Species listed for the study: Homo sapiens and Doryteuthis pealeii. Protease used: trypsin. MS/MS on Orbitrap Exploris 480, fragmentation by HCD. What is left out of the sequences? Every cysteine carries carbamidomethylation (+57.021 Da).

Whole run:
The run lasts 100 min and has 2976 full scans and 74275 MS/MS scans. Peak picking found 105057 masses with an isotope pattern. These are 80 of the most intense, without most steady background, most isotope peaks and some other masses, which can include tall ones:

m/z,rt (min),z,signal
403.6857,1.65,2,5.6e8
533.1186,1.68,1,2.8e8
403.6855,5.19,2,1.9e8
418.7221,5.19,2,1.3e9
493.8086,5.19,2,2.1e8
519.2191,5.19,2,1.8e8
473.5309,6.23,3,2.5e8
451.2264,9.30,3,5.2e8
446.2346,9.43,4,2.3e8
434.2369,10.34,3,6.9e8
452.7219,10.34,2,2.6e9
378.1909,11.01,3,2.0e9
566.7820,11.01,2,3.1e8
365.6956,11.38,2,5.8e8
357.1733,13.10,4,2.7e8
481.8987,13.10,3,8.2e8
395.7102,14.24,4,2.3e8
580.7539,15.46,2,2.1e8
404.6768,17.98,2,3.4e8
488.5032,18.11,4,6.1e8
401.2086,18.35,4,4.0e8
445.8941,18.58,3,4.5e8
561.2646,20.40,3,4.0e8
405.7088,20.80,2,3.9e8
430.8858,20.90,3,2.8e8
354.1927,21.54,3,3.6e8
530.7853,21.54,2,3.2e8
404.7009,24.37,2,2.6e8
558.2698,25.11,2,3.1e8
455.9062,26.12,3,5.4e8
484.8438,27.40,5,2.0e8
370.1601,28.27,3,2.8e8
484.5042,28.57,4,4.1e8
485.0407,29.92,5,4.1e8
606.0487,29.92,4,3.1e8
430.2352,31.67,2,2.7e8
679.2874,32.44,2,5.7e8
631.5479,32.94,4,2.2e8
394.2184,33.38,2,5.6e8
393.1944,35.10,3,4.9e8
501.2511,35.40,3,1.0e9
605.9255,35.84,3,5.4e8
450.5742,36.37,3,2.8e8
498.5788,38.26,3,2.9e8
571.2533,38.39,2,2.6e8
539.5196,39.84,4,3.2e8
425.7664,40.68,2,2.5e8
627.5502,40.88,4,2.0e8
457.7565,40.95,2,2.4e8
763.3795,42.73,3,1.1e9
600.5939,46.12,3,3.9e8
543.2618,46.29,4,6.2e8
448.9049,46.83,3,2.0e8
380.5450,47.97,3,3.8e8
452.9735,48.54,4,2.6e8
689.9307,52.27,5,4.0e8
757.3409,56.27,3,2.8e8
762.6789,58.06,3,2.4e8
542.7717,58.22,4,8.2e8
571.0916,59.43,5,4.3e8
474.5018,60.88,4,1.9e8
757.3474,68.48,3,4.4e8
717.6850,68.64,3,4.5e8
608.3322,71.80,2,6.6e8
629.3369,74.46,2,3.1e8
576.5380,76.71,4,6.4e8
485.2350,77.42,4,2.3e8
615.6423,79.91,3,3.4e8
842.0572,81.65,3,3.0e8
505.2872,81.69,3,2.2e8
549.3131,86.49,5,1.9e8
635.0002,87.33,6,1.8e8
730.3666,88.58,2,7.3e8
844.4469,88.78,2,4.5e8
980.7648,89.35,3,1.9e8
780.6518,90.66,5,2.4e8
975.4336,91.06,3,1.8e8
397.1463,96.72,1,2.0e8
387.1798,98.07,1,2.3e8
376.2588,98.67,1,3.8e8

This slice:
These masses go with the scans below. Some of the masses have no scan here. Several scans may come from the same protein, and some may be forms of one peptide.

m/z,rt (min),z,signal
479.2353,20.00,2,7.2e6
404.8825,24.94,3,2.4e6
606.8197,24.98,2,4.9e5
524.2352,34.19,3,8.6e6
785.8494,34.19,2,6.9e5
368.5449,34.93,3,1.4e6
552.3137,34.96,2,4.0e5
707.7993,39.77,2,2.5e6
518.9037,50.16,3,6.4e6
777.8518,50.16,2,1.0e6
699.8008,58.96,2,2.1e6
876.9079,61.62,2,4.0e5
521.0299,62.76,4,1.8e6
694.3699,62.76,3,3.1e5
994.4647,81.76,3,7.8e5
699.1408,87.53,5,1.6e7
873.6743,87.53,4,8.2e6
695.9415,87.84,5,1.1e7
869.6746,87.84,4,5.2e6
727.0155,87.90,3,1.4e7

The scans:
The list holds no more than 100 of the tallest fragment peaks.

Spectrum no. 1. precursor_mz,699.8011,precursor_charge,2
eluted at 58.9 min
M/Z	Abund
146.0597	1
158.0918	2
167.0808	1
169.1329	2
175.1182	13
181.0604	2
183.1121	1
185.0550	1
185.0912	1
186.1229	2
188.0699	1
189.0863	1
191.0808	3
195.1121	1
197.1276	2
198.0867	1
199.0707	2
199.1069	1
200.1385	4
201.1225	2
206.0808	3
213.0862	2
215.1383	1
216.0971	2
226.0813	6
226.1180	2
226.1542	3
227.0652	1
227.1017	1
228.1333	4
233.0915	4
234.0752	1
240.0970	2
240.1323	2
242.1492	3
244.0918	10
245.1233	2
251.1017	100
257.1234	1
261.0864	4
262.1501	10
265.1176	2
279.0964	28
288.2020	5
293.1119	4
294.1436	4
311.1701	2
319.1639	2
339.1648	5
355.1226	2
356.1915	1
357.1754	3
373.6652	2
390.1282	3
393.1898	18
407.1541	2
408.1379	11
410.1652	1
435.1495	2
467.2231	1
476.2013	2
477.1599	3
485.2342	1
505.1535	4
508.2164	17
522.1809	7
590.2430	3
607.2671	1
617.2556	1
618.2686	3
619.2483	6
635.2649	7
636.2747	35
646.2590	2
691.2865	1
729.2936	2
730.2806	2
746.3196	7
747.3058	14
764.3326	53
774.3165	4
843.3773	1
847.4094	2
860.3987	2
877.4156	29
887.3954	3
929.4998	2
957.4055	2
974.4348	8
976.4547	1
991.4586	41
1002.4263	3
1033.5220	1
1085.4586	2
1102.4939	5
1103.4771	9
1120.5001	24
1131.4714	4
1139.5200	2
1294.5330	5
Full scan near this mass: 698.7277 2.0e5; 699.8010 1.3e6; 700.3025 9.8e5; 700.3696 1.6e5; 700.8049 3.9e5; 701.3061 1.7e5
Interpreted peaks:
  175.1182 y1+
  262.1501 y2+
  393.1898 y3+
  508.2164 y4+
  636.2747 y5+
  764.3326 y6+
  877.4156 y7+
  991.4586 y8+
  1120.5001 y9+
  279.0964 b2+
  408.1379 b3+
  522.1809 b4+
  635.2649 b5+
  158.0918 y1-NH3+
  245.1233 y2-NH3+
  618.2686 y5-H2O+
  619.2483 y5-NH3+
  746.3196 y6-H2O+
  747.3058 y6-NH3+
  373.6652 y6-H2O++
  974.4348 y8-NH3+
  1102.4939 y9-H2O+
  1103.4771 y9-NH3+
  261.0864 b2-H2O+
  390.1282 b3-H2O+
  505.1535 b4-NH3+
  617.2556 b5-H2O+
  251.1017 a2+
  607.2671 a5+
  691.2865 p-NH3++
  200.1385 internal NL-CO
  216.0971 internal EN-CO
  226.0813 internal EN-H2O
  228.1333 internal NL
  242.1492 internal LQ
  244.0918 internal EN
  257.1234 internal QQ
  265.1176 internal YE-CO
  293.1119 internal YE
  339.1648 internal ENL-H2O
  356.1915 internal NLQ
  357.1754 internal ENL
  407.1541 internal YEN
  485.2342 internal ENLQ
Rank 1: DYENLQQDMSR [almost certain]

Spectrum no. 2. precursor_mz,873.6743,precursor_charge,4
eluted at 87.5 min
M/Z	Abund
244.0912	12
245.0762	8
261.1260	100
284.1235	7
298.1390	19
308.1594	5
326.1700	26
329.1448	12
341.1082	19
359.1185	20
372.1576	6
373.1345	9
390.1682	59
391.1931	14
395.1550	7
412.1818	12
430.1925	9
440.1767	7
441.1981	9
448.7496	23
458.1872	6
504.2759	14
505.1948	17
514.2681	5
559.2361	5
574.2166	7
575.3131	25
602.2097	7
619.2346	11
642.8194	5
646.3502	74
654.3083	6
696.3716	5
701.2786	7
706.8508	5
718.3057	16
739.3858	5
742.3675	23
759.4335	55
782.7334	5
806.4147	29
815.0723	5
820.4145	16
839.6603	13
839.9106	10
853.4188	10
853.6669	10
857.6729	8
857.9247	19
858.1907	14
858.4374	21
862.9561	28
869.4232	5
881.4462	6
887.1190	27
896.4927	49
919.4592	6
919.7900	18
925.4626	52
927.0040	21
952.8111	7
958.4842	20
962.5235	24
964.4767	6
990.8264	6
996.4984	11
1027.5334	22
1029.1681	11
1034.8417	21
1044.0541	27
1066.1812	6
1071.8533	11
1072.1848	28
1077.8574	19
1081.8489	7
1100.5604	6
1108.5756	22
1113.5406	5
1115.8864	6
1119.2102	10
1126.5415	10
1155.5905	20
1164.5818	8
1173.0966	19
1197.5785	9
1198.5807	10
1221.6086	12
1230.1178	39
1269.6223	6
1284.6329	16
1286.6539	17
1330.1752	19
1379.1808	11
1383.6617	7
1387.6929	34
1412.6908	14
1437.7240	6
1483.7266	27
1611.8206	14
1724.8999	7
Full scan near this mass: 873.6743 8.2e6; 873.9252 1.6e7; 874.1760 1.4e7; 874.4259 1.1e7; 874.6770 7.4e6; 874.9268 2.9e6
Interpreted peaks:
  391.1931 y3+
  504.2759 y4+
  575.3131 y5+
  646.3502 y6+
  759.4335 y7+
  896.4927 y8+
  448.7496 y8++
  1027.5334 y9+
  514.2681 y9++
  1155.5905 y10+
  1284.6329 y11+
  642.8194 y11++
  1412.6908 y12+
  706.8508 y12++
  1483.7266 y13+
  742.3675 y13++
  1611.8206 y14+
  806.4147 y14++
  1724.8999 y15+
  862.9561 y15++
  927.0040 y16++
  962.5235 y17++
  1044.0541 y18++
  696.3716 y18+++
  1108.5756 y19++
  739.3858 y19+++
  1173.0966 y20++
  1230.1178 y21++
  820.4145 y21+++
  1286.6539 y22++
  1330.1752 y23++
  887.1190 y23+++
  1387.6929 y24++
  925.4626 y24+++
  958.4842 y25+++
  996.4984 y26+++
  1034.8417 y27+++
  1077.8574 y28+++
  261.1260 b2+
  390.1682 b3+
  505.1948 b4+
  619.2346 b5+
  718.3057 b6+
  1164.5818 y20-NH3++
  1221.6086 y21-NH3++
  1379.1808 y24-NH3++
  326.1700 b3-CH4SO+
  372.1576 b3-H2O+
  441.1981 b4-CH4SO+
  602.2097 b5-NH3+
  654.3083 b6-CH4SO+
  701.2786 b6-NH3+
  857.6729 p-CH4SO++++
  869.4232 p-NH3++++
  244.0912 internal NE
  245.0762 internal ED
  329.1448 internal DNV
  341.1082 internal EDN-H2O
  359.1185 internal EDN
  373.1345 internal NEE
  430.1925 internal DSLN
  458.1872 internal EDNV
  857.9247 p-CH4SO++++ M+1
Rank 1: M(ox)LEDNVDSLNEEYAKLKAQEQMHLAALSER [almost certain]

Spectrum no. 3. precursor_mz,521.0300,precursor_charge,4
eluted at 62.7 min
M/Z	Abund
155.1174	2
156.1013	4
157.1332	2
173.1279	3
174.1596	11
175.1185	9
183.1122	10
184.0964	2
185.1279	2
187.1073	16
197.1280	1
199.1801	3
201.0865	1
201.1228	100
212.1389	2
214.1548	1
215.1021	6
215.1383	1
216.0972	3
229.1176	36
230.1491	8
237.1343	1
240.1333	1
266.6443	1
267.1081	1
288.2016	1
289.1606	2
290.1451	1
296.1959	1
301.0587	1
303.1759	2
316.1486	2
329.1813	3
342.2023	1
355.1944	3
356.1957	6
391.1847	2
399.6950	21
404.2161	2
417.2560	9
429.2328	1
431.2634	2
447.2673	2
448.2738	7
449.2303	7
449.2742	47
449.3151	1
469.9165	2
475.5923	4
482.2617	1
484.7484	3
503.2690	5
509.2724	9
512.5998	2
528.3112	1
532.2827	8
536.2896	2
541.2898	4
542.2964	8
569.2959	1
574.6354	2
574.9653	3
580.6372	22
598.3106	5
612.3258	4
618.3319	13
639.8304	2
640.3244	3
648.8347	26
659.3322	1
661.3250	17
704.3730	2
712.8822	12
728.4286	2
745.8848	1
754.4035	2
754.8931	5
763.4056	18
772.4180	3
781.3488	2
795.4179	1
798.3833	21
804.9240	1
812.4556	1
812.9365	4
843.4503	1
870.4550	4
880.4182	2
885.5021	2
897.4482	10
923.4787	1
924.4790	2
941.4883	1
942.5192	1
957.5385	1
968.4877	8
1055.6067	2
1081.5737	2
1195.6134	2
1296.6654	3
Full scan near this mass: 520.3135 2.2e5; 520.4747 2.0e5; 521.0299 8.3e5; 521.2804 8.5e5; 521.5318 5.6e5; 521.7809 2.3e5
Interpreted peaks:
  175.1185 y1+
  289.1606 y2+
  417.2560 y3+
  532.2827 y4+
  266.6443 y4++
  661.3250 y5+
  798.3833 y6+
  399.6950 y6++
  897.4482 y7+
  449.2303 y7++
  968.4877 y8+
  484.7484 y8++
  1081.5737 y9+
  541.2898 y9++
  1195.6134 y10+
  598.3106 y10++
  1296.6654 y11+
  648.8347 y11++
  712.8822 y12++
  475.5923 y12+++
  763.4056 y13++
  509.2724 y13+++
  812.9365 y14++
  542.2964 y14+++
  870.4550 y15++
  580.6372 y15+++
  618.3319 y16+++
  229.1176 b2+
  342.2023 b3+
  391.1847 y6-NH3++
  880.4182 y7-NH3+
  639.8304 y11-H2O++
  640.3244 y11-NH3++
  704.3730 y12-NH3++
  754.4035 y13-H2O++
  754.8931 y13-NH3++
  201.1228 a2+
  157.1332 internal LA-CO
  185.1279 internal LA
  187.1073 internal DV-CO
  212.1389 internal TK-H2O
  215.1021 internal DV
  216.0972 internal TN
  230.1491 internal TK
  237.1343 internal VH
  267.1081 internal HE
  316.1486 internal DVT
  329.1813 internal TNL
  429.2328 internal LDVT
Rank 1: DLLDVTKTNLAVHEDKNR [almost certain]

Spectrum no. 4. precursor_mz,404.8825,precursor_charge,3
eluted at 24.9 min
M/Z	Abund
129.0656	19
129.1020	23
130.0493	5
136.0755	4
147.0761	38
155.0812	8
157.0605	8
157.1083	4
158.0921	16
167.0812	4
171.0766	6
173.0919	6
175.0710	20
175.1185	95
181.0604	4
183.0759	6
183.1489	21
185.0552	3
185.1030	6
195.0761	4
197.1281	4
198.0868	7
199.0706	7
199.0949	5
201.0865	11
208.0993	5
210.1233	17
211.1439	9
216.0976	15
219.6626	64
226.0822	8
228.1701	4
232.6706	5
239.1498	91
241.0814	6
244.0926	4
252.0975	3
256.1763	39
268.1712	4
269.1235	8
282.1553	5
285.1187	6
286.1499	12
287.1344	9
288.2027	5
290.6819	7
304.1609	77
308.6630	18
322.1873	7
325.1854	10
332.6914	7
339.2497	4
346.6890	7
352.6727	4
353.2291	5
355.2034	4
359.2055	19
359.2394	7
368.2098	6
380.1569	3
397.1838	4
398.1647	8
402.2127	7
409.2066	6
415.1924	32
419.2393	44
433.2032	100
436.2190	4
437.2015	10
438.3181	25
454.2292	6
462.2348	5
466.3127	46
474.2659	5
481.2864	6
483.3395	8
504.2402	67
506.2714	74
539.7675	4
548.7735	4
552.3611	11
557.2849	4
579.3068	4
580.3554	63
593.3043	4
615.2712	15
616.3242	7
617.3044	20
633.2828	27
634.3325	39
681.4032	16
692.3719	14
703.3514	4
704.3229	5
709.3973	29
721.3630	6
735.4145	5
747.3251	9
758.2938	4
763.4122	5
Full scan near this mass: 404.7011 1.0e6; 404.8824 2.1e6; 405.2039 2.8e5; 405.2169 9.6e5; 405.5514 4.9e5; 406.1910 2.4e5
Interpreted peaks:
  175.1185 y1+
  304.1609 y2+
  433.2032 y3+
  504.2402 y4+
  633.2828 y5+
  747.3251 y6+
  557.2849 y9++
  256.1763 b2+
  353.2291 b3+
  466.3127 b4+
  580.3554 b5+
  290.6819 b5++
  709.3973 b6+
  355.2034 b6++
  157.1083 y1-H2O+
  158.0921 y1-NH3+
  286.1499 y2-H2O+
  287.1344 y2-NH3+
  415.1924 y3-H2O+
  208.0993 y3-H2O++
  615.2712 y5-H2O+
  548.7735 y9-NH3++
  239.1498 b2-NH3+
  692.3719 b6-NH3+
  346.6890 b6-NH3++
  763.4122 b7-NH3+
  438.3181 a4+
  552.3611 a5+
  681.4032 a6+
  173.0919 internal EA-CO
  183.0759 internal EA-H2O
  183.1489 internal PL-CO
  201.0865 internal EA
  211.1439 internal PL
  216.0976 internal NE-CO
  226.0822 internal NE-H2O
  244.0926 internal NE
  325.1854 internal PLN
  454.2292 internal PLNE
  481.2864 internal RPLN
Rank 1: VRPLNEAEER [almost certain]

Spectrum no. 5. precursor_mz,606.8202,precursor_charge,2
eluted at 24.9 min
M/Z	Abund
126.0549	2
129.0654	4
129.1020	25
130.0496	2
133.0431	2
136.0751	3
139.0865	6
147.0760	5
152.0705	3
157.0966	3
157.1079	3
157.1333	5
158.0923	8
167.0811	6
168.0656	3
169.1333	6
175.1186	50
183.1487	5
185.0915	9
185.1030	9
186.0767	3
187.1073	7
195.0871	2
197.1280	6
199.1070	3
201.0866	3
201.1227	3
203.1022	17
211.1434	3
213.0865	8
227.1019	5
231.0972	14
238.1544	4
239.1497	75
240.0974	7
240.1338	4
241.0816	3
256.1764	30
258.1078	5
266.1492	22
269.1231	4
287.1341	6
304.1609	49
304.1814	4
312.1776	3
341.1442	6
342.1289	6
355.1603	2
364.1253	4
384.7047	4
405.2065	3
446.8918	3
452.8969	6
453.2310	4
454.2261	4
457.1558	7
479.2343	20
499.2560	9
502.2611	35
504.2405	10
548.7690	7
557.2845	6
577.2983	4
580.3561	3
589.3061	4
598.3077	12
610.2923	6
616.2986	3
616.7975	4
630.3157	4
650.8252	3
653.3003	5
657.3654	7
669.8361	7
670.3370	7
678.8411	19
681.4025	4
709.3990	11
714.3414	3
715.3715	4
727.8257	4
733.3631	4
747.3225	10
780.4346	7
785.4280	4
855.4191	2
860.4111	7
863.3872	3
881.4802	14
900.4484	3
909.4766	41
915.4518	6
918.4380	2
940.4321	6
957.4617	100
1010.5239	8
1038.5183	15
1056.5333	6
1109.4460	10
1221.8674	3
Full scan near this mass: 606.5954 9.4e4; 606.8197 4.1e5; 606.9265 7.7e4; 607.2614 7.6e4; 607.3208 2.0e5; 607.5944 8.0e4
The same neutral mass as scan 4, at another charge and at about the same time. The peaks in common include scan 4's b2+, b5+, b6+, y1+, y2+, y4+, y6+ and y9++.
Interpreted peaks:
  175.1186 y1+
  304.1609 y2+
  504.2405 y4+
  747.3225 y6+
  860.4111 y7+
  957.4617 y8+
  479.2343 y8++
  557.2845 y9++
  256.1764 b2+
  580.3561 b5+
  709.3990 b6+
  780.4346 b7+
  909.4766 b8+
  1038.5183 b9+
  157.1079 y1-H2O+
  158.0923 y1-NH3+
  287.1341 y2-NH3+
  940.4321 y8-NH3+
  548.7690 y9-NH3++
  239.1497 b2-NH3+
  681.4025 a6+
  881.4802 a8+
  1010.5239 a9+
  598.3077 p-NH3++
  183.1487 internal PL-CO
  201.0866 internal EA
  211.1434 internal PL
  454.2261 internal PLNE
Rank 1: VRPLNEAEER [almost certain]

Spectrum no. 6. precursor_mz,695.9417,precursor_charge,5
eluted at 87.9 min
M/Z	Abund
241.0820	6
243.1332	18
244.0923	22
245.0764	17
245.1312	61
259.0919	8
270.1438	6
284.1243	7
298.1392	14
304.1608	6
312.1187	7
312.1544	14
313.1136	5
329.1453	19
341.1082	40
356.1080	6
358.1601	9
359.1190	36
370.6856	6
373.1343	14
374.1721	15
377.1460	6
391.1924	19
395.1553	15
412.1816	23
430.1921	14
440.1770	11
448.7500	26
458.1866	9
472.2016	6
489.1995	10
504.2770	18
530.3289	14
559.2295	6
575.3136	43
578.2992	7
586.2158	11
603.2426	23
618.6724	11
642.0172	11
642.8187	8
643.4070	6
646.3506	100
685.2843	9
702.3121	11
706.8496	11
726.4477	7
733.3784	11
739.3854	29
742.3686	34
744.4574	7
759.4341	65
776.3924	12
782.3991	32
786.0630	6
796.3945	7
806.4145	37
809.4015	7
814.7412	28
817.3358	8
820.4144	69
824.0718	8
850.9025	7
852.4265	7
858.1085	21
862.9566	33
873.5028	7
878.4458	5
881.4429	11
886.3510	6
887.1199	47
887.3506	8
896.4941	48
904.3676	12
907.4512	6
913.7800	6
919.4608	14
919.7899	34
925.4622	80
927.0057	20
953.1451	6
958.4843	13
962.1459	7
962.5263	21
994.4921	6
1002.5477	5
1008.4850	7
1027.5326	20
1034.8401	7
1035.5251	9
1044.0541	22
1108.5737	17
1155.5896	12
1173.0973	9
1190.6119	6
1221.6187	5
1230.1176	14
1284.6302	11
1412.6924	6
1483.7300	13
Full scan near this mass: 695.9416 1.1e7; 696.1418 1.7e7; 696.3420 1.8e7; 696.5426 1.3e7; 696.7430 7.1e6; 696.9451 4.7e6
Compared with scan 2, the neutral mass is about 16.00 Da lighter. Shared peaks include that scan's y19+++, y20++, y21++, y21+++, y23+++, y24+++, y25+++ and y27+++. Moved by the same mass: that scan's b2+ to 245.1312, b3+ to 374.1721, b4+ to 489.1995, b5+ to 603.2426, b6+ to 702.3121.
Interpreted peaks:
  304.1608 y2+
  391.1924 y3+
  504.2770 y4+
  575.3136 y5+
  646.3506 y6+
  759.4341 y7+
  896.4941 y8+
  448.7500 y8++
  1027.5326 y9+
  1155.5896 y10+
  578.2992 y10++
  1284.6302 y11+
  642.8187 y11++
  1412.6924 y12+
  706.8496 y12++
  1483.7300 y13+
  742.3686 y13++
  806.4145 y14++
  862.9566 y15++
  927.0057 y16++
  962.5263 y17++
  642.0172 y17+++
  1044.0541 y18++
  1108.5737 y19++
  739.3854 y19+++
  1173.0973 y20++
  782.3991 y20+++
  1230.1176 y21++
  820.4144 y21+++
  858.1085 y22+++
  887.1199 y23+++
  925.4622 y24+++
  958.4843 y25+++
  1034.8401 y27+++
  245.1312 b2+
  374.1721 b3+
  489.1995 b4+
  603.2426 b5+
  702.3121 b6+
  817.3358 b7+
  904.3676 b8+
  586.2158 b5-NH3+
  685.2843 b6-NH3+
  886.3510 b8-H2O+
  887.3506 b8-NH3+
  241.0820 internal EE-H2O
  243.1332 internal LE
  244.0923 internal NE
  245.0764 internal ED
  259.0919 internal EE
  329.1453 internal DNV
  341.1082 internal EDN-H2O
  358.1601 internal LED
  359.1190 internal EDN
  373.1343 internal NEE
  430.1921 internal DSLN
  458.1866 internal EDNV
  472.2016 internal LEDN
Rank 1: MLEDNVDSLNEEYAKLKAQEQMHLAALSER [almost certain]

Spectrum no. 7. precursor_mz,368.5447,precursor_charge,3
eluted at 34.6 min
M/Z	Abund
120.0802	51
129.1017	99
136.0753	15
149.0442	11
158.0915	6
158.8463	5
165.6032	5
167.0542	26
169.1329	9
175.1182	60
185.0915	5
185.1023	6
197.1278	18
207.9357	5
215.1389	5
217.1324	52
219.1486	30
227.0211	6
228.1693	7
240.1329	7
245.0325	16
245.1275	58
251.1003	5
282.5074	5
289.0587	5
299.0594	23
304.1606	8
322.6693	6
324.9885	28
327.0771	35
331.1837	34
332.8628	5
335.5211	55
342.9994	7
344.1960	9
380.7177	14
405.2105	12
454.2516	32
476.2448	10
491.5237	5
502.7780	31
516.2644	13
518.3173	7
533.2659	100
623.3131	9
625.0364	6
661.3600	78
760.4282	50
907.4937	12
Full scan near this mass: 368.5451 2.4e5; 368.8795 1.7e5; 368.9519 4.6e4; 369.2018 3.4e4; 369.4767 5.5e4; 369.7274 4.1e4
Interpreted peaks:
  175.1182 y1+
  304.1606 y2+
  405.2105 y3+
  476.2448 y4+
  533.2659 y5+
  661.3600 y6+
  331.1837 y6++
  760.4282 y7+
  380.7177 y7++
  907.4937 y8+
  454.2516 y8++
  502.7780 y9++
  335.5211 y9+++
  197.1278 b2+
  344.1960 b3+
  158.0915 y1-NH3+
  322.6693 y6-NH3++
  169.1329 a2+
  217.1324 internal PF-CO
  228.1693 internal VK
  245.1275 internal PF
  120.0802 imm. F
Rank 1: VPFVKGATER [almost certain]

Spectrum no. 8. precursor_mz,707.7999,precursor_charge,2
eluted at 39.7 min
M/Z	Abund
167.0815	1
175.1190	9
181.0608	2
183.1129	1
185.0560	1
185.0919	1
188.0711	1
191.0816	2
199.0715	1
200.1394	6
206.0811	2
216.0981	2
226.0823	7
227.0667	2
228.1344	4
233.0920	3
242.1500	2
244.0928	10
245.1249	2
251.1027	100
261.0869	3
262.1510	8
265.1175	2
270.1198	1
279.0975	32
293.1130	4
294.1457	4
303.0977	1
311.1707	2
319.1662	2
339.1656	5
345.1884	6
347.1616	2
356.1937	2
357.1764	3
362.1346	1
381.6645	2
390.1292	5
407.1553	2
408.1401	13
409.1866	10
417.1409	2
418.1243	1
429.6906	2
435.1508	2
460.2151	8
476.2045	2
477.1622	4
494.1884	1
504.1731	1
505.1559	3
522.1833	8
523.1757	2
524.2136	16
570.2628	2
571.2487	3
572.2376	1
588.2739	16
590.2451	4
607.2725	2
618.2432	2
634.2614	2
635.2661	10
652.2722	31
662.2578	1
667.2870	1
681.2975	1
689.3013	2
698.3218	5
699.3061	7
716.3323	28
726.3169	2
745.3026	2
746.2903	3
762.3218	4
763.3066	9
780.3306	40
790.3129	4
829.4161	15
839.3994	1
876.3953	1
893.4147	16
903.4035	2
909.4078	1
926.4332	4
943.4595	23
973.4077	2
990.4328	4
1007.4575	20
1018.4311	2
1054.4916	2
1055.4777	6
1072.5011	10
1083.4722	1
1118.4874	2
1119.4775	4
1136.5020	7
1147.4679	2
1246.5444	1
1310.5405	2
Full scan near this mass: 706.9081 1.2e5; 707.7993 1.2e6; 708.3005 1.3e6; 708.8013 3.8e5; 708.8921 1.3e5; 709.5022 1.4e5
Relative to scan 1, the neutral mass is about 16.00 Da heavier. The peaks in common include scan 1's b2+, b3+, b4+, b5+, y1+ and y2+. Moved by the same mass: scan 1's y3+ to 409.1866, y4+ to 524.2136, y5+ to 652.2722, y6+ to 780.3306, y7+ to 893.4147.
Interpreted peaks:
  175.1190 y1+
  262.1510 y2+
  409.1866 y3+
  524.2136 y4+
  652.2722 y5+
  780.3306 y6+
  893.4147 y7+
  1007.4575 y8+
  1136.5020 y9+
  279.0975 b2+
  408.1401 b3+
  522.1833 b4+
  635.2661 b5+
  245.1249 y2-NH3+
  345.1884 y3-CH4SO+
  460.2151 y4-CH4SO+
  588.2739 y5-CH4SO+
  634.2614 y5-H2O+
  716.3323 y6-CH4SO+
  762.3218 y6-H2O+
  763.3066 y6-NH3+
  381.6645 y6-H2O++
  829.4161 y7-CH4SO+
  876.3953 y7-NH3+
  943.4595 y8-CH4SO+
  990.4328 y8-NH3+
  1072.5011 y9-CH4SO+
  1118.4874 y9-H2O+
  1119.4775 y9-NH3+
  261.0869 b2-H2O+
  390.1292 b3-H2O+
  504.1731 b4-H2O+
  505.1559 b4-NH3+
  618.2432 b5-NH3+
  251.1027 a2+
  494.1884 a4+
  607.2725 a5+
  200.1394 internal NL-CO
  216.0981 internal EN-CO
  226.0823 internal EN-H2O
  228.1344 internal NL
  242.1500 internal LQ
  244.0928 internal EN
  265.1175 internal YE-CO
  293.1130 internal YE
  339.1656 internal ENL-H2O
  356.1937 internal NLQ
  357.1764 internal ENL
  407.1553 internal YEN
Rank 1: DYENLQQDM(ox)SR [almost certain]

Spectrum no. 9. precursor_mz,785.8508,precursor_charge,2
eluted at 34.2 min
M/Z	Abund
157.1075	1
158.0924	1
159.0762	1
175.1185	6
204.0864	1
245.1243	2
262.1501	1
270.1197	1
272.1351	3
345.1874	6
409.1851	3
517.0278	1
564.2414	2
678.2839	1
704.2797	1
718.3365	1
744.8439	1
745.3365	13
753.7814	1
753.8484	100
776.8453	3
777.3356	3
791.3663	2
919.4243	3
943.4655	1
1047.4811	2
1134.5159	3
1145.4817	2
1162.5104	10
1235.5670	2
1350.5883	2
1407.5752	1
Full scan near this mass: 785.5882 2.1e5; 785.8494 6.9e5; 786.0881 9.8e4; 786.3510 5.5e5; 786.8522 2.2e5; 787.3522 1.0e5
Compared with scan 8, the neutral mass is about 156.10 Da heavier. Recurring here: that scan's y1+, y2+ and y3+. Moved by the same mass: that scan's b3+ to 564.2414 (b4+ here), b4+ to 678.2839 (b5+ here), b5+ to 791.3663 (b6+ here).
Interpreted peaks:
  175.1185 y1+
  262.1501 y2+
  409.1851 y3+
  272.1351 b2+
  564.2414 b4+
  678.2839 b5+
  791.3663 b6+
  919.4243 b7+
  1047.4811 b8+
  1162.5104 b9+
  157.1075 y1-H2O+
  158.0924 y1-NH3+
  245.1243 y2-NH3+
  345.1874 y3-CH4SO+
  1235.5670 y10-CH4SO+
  1350.5883 y11-CH4SO+
  1145.4817 b9-NH3+
  1134.5159 a9+
  753.8484 p-CH4SO++
  776.8453 p-H2O++
  777.3356 p-NH3++
Rank 1: RDYENLQQDM(ox)SR [almost certain]

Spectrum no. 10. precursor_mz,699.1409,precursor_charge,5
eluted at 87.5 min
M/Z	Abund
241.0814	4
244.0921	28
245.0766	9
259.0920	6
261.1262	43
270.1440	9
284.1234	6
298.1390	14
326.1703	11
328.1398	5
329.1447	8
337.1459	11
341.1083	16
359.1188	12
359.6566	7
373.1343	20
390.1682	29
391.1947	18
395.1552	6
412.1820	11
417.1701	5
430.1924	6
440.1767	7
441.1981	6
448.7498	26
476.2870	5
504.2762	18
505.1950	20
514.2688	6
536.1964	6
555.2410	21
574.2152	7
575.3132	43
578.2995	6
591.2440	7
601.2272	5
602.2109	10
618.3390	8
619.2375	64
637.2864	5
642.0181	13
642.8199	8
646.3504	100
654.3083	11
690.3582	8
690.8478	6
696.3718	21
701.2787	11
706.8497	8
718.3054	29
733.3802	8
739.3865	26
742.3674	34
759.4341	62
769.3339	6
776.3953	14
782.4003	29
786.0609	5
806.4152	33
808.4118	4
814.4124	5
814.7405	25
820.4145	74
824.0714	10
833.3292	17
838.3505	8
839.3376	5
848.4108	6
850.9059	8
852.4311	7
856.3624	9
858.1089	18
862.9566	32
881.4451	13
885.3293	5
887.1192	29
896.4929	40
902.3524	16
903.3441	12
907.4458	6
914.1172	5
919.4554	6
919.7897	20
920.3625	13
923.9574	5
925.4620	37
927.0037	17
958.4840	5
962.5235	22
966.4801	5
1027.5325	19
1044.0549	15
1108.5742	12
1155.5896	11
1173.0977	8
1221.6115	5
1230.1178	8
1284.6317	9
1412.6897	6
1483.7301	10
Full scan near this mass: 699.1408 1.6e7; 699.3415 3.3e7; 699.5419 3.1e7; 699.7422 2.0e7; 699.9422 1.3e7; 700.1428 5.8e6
Same neutral mass as scan 2, at another charge and at about the same time. Shared peaks include scan 2's y19++, y19+++, y20++, y21++, y21+++, y23+++, y24+++ and y25+++.
Interpreted peaks:
  391.1947 y3+
  504.2762 y4+
  575.3132 y5+
  646.3504 y6+
  759.4341 y7+
  896.4929 y8+
  448.7498 y8++
  1027.5325 y9+
  514.2688 y9++
  1155.5896 y10+
  578.2995 y10++
  1284.6317 y11+
  642.8199 y11++
  1412.6897 y12+
  706.8497 y12++
  1483.7301 y13+
  742.3674 y13++
  806.4152 y14++
  862.9566 y15++
  927.0037 y16++
  618.3390 y16+++
  962.5235 y17++
  642.0181 y17+++
  1044.0549 y18++
  696.3718 y18+++
  1108.5742 y19++
  739.3865 y19+++
  1173.0977 y20++
  782.4003 y20+++
  1230.1178 y21++
  820.4145 y21+++
  858.1089 y22+++
  887.1192 y23+++
  925.4620 y24+++
  958.4840 y25+++
  261.1262 b2+
  390.1682 b3+
  505.1950 b4+
  619.2375 b5+
  718.3054 b6+
  833.3292 b7+
  920.3625 b8+
  1221.6115 y21-NH3++
  326.1703 b3-CH4SO+
  441.1981 b4-CH4SO+
  555.2410 b5-CH4SO+
  601.2272 b5-H2O+
  602.2109 b5-NH3+
  654.3083 b6-CH4SO+
  701.2787 b6-NH3+
  769.3339 b7-CH4SO+
  856.3624 b8-CH4SO+
  902.3524 b8-H2O+
  903.3441 b8-NH3+
  591.2440 a5+
  241.0814 internal EE-H2O
  244.0921 internal NE
  245.0766 internal ED
  259.0920 internal EE
  329.1447 internal DNV
  341.1083 internal EDN-H2O
  359.1188 internal EDN
  373.1343 internal NEE
  430.1924 internal DSLN
  476.2870 internal YAKL
  536.1964 internal NEEY
Rank 1: M(ox)LEDNVDSLNEEYAKLKAQEQMHLAALSER [almost certain]

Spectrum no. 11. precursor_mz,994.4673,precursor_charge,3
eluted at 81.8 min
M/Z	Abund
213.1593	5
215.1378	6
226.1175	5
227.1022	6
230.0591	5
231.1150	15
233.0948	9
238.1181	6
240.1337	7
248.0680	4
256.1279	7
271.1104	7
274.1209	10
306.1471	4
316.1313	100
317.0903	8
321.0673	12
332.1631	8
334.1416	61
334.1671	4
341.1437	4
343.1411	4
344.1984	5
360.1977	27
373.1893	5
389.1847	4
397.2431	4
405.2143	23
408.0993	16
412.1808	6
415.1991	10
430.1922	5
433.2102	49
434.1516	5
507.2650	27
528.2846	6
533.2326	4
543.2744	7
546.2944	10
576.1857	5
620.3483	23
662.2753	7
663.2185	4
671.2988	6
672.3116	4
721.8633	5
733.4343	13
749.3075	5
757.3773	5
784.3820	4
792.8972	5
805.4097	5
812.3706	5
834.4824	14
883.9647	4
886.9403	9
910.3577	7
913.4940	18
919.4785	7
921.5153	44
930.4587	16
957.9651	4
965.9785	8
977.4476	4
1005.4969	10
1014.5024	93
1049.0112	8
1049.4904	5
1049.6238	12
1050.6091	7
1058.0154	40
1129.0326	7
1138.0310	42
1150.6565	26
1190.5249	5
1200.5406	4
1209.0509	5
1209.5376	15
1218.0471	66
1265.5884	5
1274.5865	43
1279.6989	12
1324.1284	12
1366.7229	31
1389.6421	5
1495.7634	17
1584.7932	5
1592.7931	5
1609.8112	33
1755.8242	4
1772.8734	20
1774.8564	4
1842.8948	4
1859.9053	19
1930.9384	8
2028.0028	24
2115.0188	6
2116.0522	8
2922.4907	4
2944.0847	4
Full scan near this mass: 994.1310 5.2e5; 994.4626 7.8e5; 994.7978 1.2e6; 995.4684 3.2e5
Interpreted peaks:
  360.1977 y3+
  507.2650 y4+
  620.3483 y5+
  733.4343 y6+
  834.4824 y7+
  921.5153 y8+
  1150.6565 y10+
  1279.6989 y11+
  1366.7229 y12+
  1495.7634 y13+
  1609.8112 y14+
  805.4097 y14++
  1772.8734 y15+
  886.9403 y15++
  1859.9053 y16+
  930.4587 y16++
  1930.9384 y17+
  965.9785 y17++
  2028.0028 y18+
  1014.5024 y18++
  2115.0188 y19+
  1058.0154 y19++
  1138.0310 y20++
  1218.0471 y21++
  1274.5865 y22++
  1324.1284 y23++
  1389.6421 y24++
  334.1416 b3+
  433.2102 b4+
  546.2944 b5+
  1592.7931 y14-NH3+
  1842.8948 y16-NH3+
  1005.4969 y18-H2O++
  1049.0112 y19-H2O++
  1129.0326 y20-H2O++
  1209.0509 y21-H2O++
  1209.5376 y21-NH3++
  1265.5884 y22-H2O++
  316.1313 b3-H2O+
  415.1991 b4-H2O+
  528.2846 b5-H2O+
  306.1471 a3+
  405.2143 a4+
  213.1593 internal VI
  215.1378 internal TL
  230.0591 internal CS-H2O
  231.1150 internal MV
  233.0948 internal TM
  238.1181 internal SPA-H2O
  248.0680 internal CS
  256.1279 internal SPA
  274.1209 internal IC
  321.0673 internal CC
  332.1631 internal TMV
  344.1984 internal MVI
  373.1893 internal VIC
  408.0993 internal CCS
  434.1516 internal ICC
  533.2326 internal PASYN
  662.2753 internal PASYNE
Rank 1: TTMVICCSPASYNESETKSTLLFGQR with an M+1 precursor [almost certain]

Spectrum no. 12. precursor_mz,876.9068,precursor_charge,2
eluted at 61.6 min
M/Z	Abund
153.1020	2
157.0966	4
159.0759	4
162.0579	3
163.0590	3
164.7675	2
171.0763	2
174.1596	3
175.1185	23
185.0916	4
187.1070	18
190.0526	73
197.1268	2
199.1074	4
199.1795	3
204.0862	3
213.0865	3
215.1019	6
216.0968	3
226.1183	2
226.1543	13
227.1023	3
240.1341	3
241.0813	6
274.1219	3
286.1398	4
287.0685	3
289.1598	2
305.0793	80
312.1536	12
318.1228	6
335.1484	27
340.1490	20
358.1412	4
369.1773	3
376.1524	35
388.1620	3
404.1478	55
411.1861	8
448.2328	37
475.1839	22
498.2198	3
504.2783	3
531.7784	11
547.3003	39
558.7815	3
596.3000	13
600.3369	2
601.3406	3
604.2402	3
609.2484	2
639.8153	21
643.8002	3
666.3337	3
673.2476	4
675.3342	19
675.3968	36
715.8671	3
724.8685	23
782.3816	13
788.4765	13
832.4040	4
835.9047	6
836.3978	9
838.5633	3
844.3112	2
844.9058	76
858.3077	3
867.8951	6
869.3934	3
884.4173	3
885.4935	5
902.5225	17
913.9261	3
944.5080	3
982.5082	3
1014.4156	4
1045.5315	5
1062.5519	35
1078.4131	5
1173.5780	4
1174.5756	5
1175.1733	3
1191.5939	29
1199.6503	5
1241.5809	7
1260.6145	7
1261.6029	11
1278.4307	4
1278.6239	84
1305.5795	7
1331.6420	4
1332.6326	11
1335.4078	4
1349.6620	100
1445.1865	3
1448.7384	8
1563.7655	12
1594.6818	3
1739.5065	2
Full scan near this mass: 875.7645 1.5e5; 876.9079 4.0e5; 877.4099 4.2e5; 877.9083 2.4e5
Interpreted peaks:
  175.1185 y1+
  335.1484 y2+
  448.2328 y3+
  547.3003 y4+
  675.3968 y5+
  788.4765 y6+
  902.5225 y7+
  1062.5519 y8+
  531.7784 y8++
  1191.5939 y9+
  596.3000 y9++
  1278.6239 y10+
  639.8153 y10++
  1349.6620 y11+
  675.3342 y11++
  1448.7384 y12+
  724.8685 y12++
  1563.7655 y13+
  782.3816 y13++
  190.0526 b1+
  305.0793 b2+
  404.1478 b3+
  475.1839 b4+
  1078.4131 b9+
  1305.5795 b11+
  318.1228 y2-NH3+
  885.4935 y7-NH3+
  1045.5315 y8-NH3+
  1173.5780 y9-H2O+
  1174.5756 y9-NH3+
  1260.6145 y10-H2O+
  1261.6029 y10-NH3+
  1331.6420 y11-H2O+
  1332.6326 y11-NH3+
  666.3337 y11-H2O++
  715.8671 y12-H2O++
  241.0813 b2-CH4SO+
  287.0685 b2-H2O+
  340.1490 b3-CH4SO+
  411.1861 b4-CH4SO+
  498.2198 b5-CH4SO+
  673.2476 b6-H2O+
  1014.4156 b9-CH4SO+
  1241.5809 b11-CH4SO+
  162.0579 a1+
  376.1524 a3+
  844.9058 p-CH4SO++
  867.8951 p-H2O++
  159.0759 internal AS
  187.1070 internal DV-CO
  215.1019 internal DV
  274.1219 internal IC
  286.1398 internal DVA
  388.1620 internal CNI
Rank 1: (ac)-M(ox)DVASECNIKVICR [almost certain]

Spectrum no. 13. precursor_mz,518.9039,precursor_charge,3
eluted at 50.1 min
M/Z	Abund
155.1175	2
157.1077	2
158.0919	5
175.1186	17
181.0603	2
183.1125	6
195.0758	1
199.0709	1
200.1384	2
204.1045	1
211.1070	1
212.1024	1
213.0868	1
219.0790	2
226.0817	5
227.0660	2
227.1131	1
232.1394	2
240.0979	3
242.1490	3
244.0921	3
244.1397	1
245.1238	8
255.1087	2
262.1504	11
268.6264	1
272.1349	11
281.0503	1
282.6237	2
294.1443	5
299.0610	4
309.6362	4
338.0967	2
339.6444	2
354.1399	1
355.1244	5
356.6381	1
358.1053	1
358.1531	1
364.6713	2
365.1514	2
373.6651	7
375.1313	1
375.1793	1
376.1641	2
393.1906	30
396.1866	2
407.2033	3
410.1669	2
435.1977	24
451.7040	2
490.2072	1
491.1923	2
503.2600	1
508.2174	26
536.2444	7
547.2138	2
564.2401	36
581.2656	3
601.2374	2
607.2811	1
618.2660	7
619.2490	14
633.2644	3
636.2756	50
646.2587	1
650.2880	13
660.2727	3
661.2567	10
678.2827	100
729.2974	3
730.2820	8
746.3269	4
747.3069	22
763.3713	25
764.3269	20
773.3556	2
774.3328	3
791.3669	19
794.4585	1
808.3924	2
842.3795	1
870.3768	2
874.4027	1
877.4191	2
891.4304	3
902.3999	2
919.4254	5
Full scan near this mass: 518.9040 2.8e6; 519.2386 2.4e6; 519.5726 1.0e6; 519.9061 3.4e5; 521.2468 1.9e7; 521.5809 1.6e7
Relative to scan 9, the neutral mass is about 16.00 Da lighter. The peaks in common include that scan's b2+, b4+, b5+, b6+, b7+, y1+ and y2+. Shifted by that mass: that scan's y3+ to 393.1906.
Interpreted peaks:
  175.1186 y1+
  262.1504 y2+
  393.1906 y3+
  508.2174 y4+
  636.2756 y5+
  764.3269 y6+
  877.4191 y7+
  272.1349 b2+
  435.1977 b3+
  564.2401 b4+
  282.6237 b4++
  678.2827 b5+
  339.6444 b5++
  791.3669 b6+
  396.1866 b6++
  919.4254 b7+
  157.1077 y1-H2O+
  158.0919 y1-NH3+
  245.1238 y2-NH3+
  375.1793 y3-H2O+
  376.1641 y3-NH3+
  490.2072 y4-H2O+
  491.1923 y4-NH3+
  618.2660 y5-H2O+
  619.2490 y5-NH3+
  309.6362 y5-H2O++
  746.3269 y6-H2O+
  747.3069 y6-NH3+
  373.6651 y6-H2O++
  255.1087 b2-NH3+
  547.2138 b4-NH3+
  660.2727 b5-H2O+
  661.2567 b5-NH3+
  773.3556 b6-H2O+
  774.3328 b6-NH3+
  902.3999 b7-NH3+
  451.7040 b7-NH3++
  244.1397 a2+
  407.2033 a3+
  536.2444 a4+
  650.2880 a5+
  763.3713 a6+
  891.4304 a7+
  219.0790 internal MS
  226.0817 internal EN-H2O
  242.1490 internal LQ
  244.0921 internal EN
  375.1313 internal QDM
Rank 1: RDYENLQQDMSR [almost certain]

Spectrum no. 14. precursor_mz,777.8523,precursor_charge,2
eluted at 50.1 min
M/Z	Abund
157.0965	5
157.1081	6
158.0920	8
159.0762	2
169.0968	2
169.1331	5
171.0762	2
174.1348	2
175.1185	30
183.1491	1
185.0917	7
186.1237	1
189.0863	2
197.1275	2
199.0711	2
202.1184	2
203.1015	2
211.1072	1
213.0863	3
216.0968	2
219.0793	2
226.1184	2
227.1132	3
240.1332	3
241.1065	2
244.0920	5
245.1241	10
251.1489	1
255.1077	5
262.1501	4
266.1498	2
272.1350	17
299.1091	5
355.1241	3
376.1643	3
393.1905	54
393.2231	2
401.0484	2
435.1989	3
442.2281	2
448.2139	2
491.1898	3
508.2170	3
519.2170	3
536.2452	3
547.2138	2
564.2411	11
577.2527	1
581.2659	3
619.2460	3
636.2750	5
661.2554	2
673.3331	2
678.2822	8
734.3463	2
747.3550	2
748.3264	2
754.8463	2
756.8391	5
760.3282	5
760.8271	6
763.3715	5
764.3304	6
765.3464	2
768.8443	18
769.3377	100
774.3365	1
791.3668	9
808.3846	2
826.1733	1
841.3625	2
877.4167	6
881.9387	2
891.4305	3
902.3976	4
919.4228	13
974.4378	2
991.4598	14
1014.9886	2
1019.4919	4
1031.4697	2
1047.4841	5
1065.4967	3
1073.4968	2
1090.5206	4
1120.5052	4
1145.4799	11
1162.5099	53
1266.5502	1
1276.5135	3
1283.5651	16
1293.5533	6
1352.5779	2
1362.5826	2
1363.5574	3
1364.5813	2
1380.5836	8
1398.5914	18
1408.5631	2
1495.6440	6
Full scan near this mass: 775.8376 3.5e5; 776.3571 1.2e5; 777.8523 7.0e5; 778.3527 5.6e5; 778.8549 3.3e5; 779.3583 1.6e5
The same neutral mass as scan 13, at another charge and at about the same time. The peaks in common include scan 13's b7+, y1+, y2+, y3+, y4+, y5+, y6+ and y7+.
Interpreted peaks:
  175.1185 y1+
  262.1501 y2+
  393.1905 y3+
  508.2170 y4+
  636.2750 y5+
  764.3304 y6+
  877.4167 y7+
  991.4598 y8+
  1120.5052 y9+
  1283.5651 y10+
  1398.5914 y11+
  272.1350 b2+
  435.1989 b3+
  564.2411 b4+
  678.2822 b5+
  791.3668 b6+
  919.4228 b7+
  1047.4841 b8+
  1162.5099 b9+
  1293.5533 b10+
  1380.5836 b11+
  157.1081 y1-H2O+
  158.0920 y1-NH3+
  245.1241 y2-NH3+
  376.1643 y3-NH3+
  491.1898 y4-NH3+
  619.2460 y5-NH3+
  974.4378 y8-NH3+
  1266.5502 y10-NH3+
  255.1077 b2-NH3+
  547.2138 b4-NH3+
  661.2554 b5-NH3+
  774.3365 b6-NH3+
  902.3976 b7-NH3+
  1145.4799 b9-NH3+
  1276.5135 b10-NH3+
  1362.5826 b11-H2O+
  1363.5574 b11-NH3+
  536.2452 a4+
  763.3715 a6+
  891.4305 a7+
  1019.4919 a8+
  1352.5779 a11+
  768.8443 p-H2O++
  769.3377 p-NH3++
  216.0968 internal EN-CO
  219.0793 internal MS
  244.0920 internal EN
Rank 1: RDYENLQQDMSR [almost certain]

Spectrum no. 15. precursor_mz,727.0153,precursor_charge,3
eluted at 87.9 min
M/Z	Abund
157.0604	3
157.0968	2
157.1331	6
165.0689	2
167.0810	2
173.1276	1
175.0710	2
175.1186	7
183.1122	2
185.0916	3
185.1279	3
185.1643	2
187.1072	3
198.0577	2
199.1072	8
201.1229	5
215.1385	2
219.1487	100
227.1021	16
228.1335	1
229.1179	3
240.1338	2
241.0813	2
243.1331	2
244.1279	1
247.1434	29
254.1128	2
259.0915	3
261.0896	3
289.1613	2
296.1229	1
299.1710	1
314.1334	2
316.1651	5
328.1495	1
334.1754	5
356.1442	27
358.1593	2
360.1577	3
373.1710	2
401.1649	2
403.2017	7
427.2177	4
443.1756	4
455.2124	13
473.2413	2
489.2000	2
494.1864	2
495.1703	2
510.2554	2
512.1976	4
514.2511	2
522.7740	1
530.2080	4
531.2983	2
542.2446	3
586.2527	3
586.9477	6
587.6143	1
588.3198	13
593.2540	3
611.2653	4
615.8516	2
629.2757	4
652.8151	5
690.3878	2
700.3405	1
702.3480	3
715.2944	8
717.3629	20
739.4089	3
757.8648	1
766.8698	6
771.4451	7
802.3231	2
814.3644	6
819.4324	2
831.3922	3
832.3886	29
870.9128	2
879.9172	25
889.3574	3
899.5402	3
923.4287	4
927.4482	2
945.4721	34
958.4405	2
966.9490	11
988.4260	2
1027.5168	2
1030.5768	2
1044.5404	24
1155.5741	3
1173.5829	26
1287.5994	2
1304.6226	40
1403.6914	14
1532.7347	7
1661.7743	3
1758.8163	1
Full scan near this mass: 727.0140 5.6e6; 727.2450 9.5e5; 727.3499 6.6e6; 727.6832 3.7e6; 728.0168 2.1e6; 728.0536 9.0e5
Interpreted peaks:
  175.1186 y1+
  289.1613 y2+
  403.2017 y3+
  531.2983 y4+
  588.3198 y5+
  717.3629 y6+
  832.3886 y7+
  945.4721 y8+
  473.2413 y8++
  1044.5404 y9+
  522.7740 y9++
  1173.5829 y10+
  1304.6226 y11+
  652.8151 y11++
  1403.6914 y12+
  702.3480 y12++
  1532.7347 y13+
  766.8698 y13++
  1661.7743 y14+
  831.3922 y14++
  1758.8163 y15+
  879.9172 y15++
  923.4287 y16++
  966.9490 y17++
  247.1434 b2+
  334.1754 b3+
  700.3405 y6-NH3+
  1027.5168 y9-NH3+
  1155.5741 y10-H2O+
  1287.5994 y11-NH3+
  757.8648 y13-H2O++
  870.9128 y15-H2O++
  958.4405 y17-NH3++
  316.1651 b3-H2O+
  219.1487 a2+
  157.0604 internal SS-H2O
  157.0968 internal SP-CO
  167.0810 internal SP-H2O
  175.0710 internal SS
  185.0916 internal SP
  187.1072 internal VS
  199.1072 internal PE-CO
  201.1229 internal EV-CO
  227.1021 internal PE
  229.1179 internal EV
  241.0813 internal EE-H2O
  259.0915 internal EE
  261.0896 internal ME
  296.1229 internal SPE-H2O
  314.1334 internal SPE
  356.1442 internal PEE
  358.1593 internal EEV
  360.1577 internal EVM
  401.1649 internal SSPE
  443.1756 internal SPEE
  455.2124 internal PEEV
  489.2000 internal EEVM
  586.2527 internal PEEVM
  715.2944 internal PEEVME
Rank 1: FVSSPEEVMEVIDEGKNNR [almost certain]

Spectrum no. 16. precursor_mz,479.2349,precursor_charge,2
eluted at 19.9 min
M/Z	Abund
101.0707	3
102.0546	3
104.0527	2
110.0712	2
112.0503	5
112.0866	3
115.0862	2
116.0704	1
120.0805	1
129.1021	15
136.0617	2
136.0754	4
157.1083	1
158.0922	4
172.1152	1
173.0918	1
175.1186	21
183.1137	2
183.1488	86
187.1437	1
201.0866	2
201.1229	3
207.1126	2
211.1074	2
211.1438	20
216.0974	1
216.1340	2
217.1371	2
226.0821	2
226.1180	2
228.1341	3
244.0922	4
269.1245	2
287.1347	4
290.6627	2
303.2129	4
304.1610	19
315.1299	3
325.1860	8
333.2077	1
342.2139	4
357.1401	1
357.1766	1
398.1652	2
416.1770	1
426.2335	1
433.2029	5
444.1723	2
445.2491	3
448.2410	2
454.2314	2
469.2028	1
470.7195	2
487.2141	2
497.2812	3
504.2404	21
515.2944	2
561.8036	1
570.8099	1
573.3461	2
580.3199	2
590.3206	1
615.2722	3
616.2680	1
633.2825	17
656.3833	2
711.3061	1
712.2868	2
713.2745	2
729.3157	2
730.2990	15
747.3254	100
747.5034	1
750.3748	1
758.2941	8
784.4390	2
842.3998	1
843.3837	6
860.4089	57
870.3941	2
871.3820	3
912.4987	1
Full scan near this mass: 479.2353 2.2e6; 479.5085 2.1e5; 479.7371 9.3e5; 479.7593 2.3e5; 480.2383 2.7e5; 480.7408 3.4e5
Against scan 4, this peptide measures about 255.17 Da lighter. The peaks in common include scan 4's y1+, y2+, y3+, y4+, y5+ and y6+. Moved by the same mass: scan 4's b4+ to 211.1438 (b2+ here), b5+ to 325.1860 (b3+ here), b6+ to 454.2314 (b4+ here).
Interpreted peaks:
  175.1186 y1+
  304.1610 y2+
  433.2029 y3+
  504.2404 y4+
  633.2825 y5+
  747.3254 y6+
  860.4089 y7+
  211.1438 b2+
  325.1860 b3+
  454.2314 b4+
  157.1083 y1-H2O+
  158.0922 y1-NH3+
  287.1347 y2-NH3+
  416.1770 y3-NH3+
  487.2141 y4-NH3+
  615.2722 y5-H2O+
  729.3157 y6-H2O+
  730.2990 y6-NH3+
  842.3998 y7-H2O+
  843.3837 y7-NH3+
  183.1488 a2+
  426.2335 a4+
  470.7195 p-NH3++
  173.0918 internal EA-CO
  201.0866 internal EA
  216.0974 internal NE-CO
  226.0821 internal NE-H2O
  228.1341 internal LN
  244.0922 internal NE
  315.1299 internal NEA
  357.1766 internal LNE
  444.1723 internal NEAE
  102.0546 imm. E
  112.0866 imm. R-NH3
Rank 1: PLNEAEER [almost certain]

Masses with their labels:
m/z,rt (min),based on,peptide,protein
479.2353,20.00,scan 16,PLNEAEER,Kinesin heavy chain (P21613)
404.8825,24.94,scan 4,VRPLNEAEER,Kinesin heavy chain (P21613)
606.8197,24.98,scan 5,VRPLNEAEER,Kinesin heavy chain (P21613)
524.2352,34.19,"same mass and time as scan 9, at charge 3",RDYENLQQDM(ox)SR,Kinesin heavy chain (P21613)
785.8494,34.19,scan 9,RDYENLQQDM(ox)SR,Kinesin heavy chain (P21613)
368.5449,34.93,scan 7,VPFVKGATER,Kinesin heavy chain (P21613)
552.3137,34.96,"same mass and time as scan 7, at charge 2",VPFVKGATER,Kinesin heavy chain (P21613)
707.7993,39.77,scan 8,DYENLQQDM(ox)SR,Kinesin heavy chain (P21613)
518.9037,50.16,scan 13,RDYENLQQDMSR,Kinesin heavy chain (P21613)
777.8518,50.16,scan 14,RDYENLQQDMSR,Kinesin heavy chain (P21613)
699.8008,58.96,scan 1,DYENLQQDMSR,Kinesin heavy chain (P21613)
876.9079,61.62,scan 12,(ac)-M(ox)DVASECNIKVICR,Kinesin heavy chain (P21613)
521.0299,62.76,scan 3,DLLDVTKTNLAVHEDKNR,Kinesin heavy chain (P21613)
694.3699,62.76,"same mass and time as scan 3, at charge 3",DLLDVTKTNLAVHEDKNR,Kinesin heavy chain (P21613)
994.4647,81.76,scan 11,TTMVICCSPASYNESETKSTLLFGQR with an M+1 precursor,Kinesin heavy chain (P21613)
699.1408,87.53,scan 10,M(ox)LEDNVDSLNEEYAKLKAQEQMHLAALSER,Kinesin heavy chain (P21613)
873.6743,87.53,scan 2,M(ox)LEDNVDSLNEEYAKLKAQEQMHLAALSER,Kinesin heavy chain (P21613)
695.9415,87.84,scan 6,MLEDNVDSLNEEYAKLKAQEQMHLAALSER,Kinesin heavy chain (P21613)
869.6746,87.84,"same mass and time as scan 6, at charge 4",MLEDNVDSLNEEYAKLKAQEQMHLAALSER,Kinesin heavy chain (P21613)
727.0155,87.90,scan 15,FVSSPEEVMEVIDEGKNNR,Kinesin heavy chain (P21613)

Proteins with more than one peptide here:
- Scans 1, 2, 3, 4, 5, 6, 7, 8, 9, 10, 11, 12, 13, 14, 15 and 16: 10 peptides of Kinesin heavy chain (P21613, Doryteuthis pealeii). These scans cover residues 1-24, 144-190, 297-322, 459-470 and 656-685 of its 967 residues.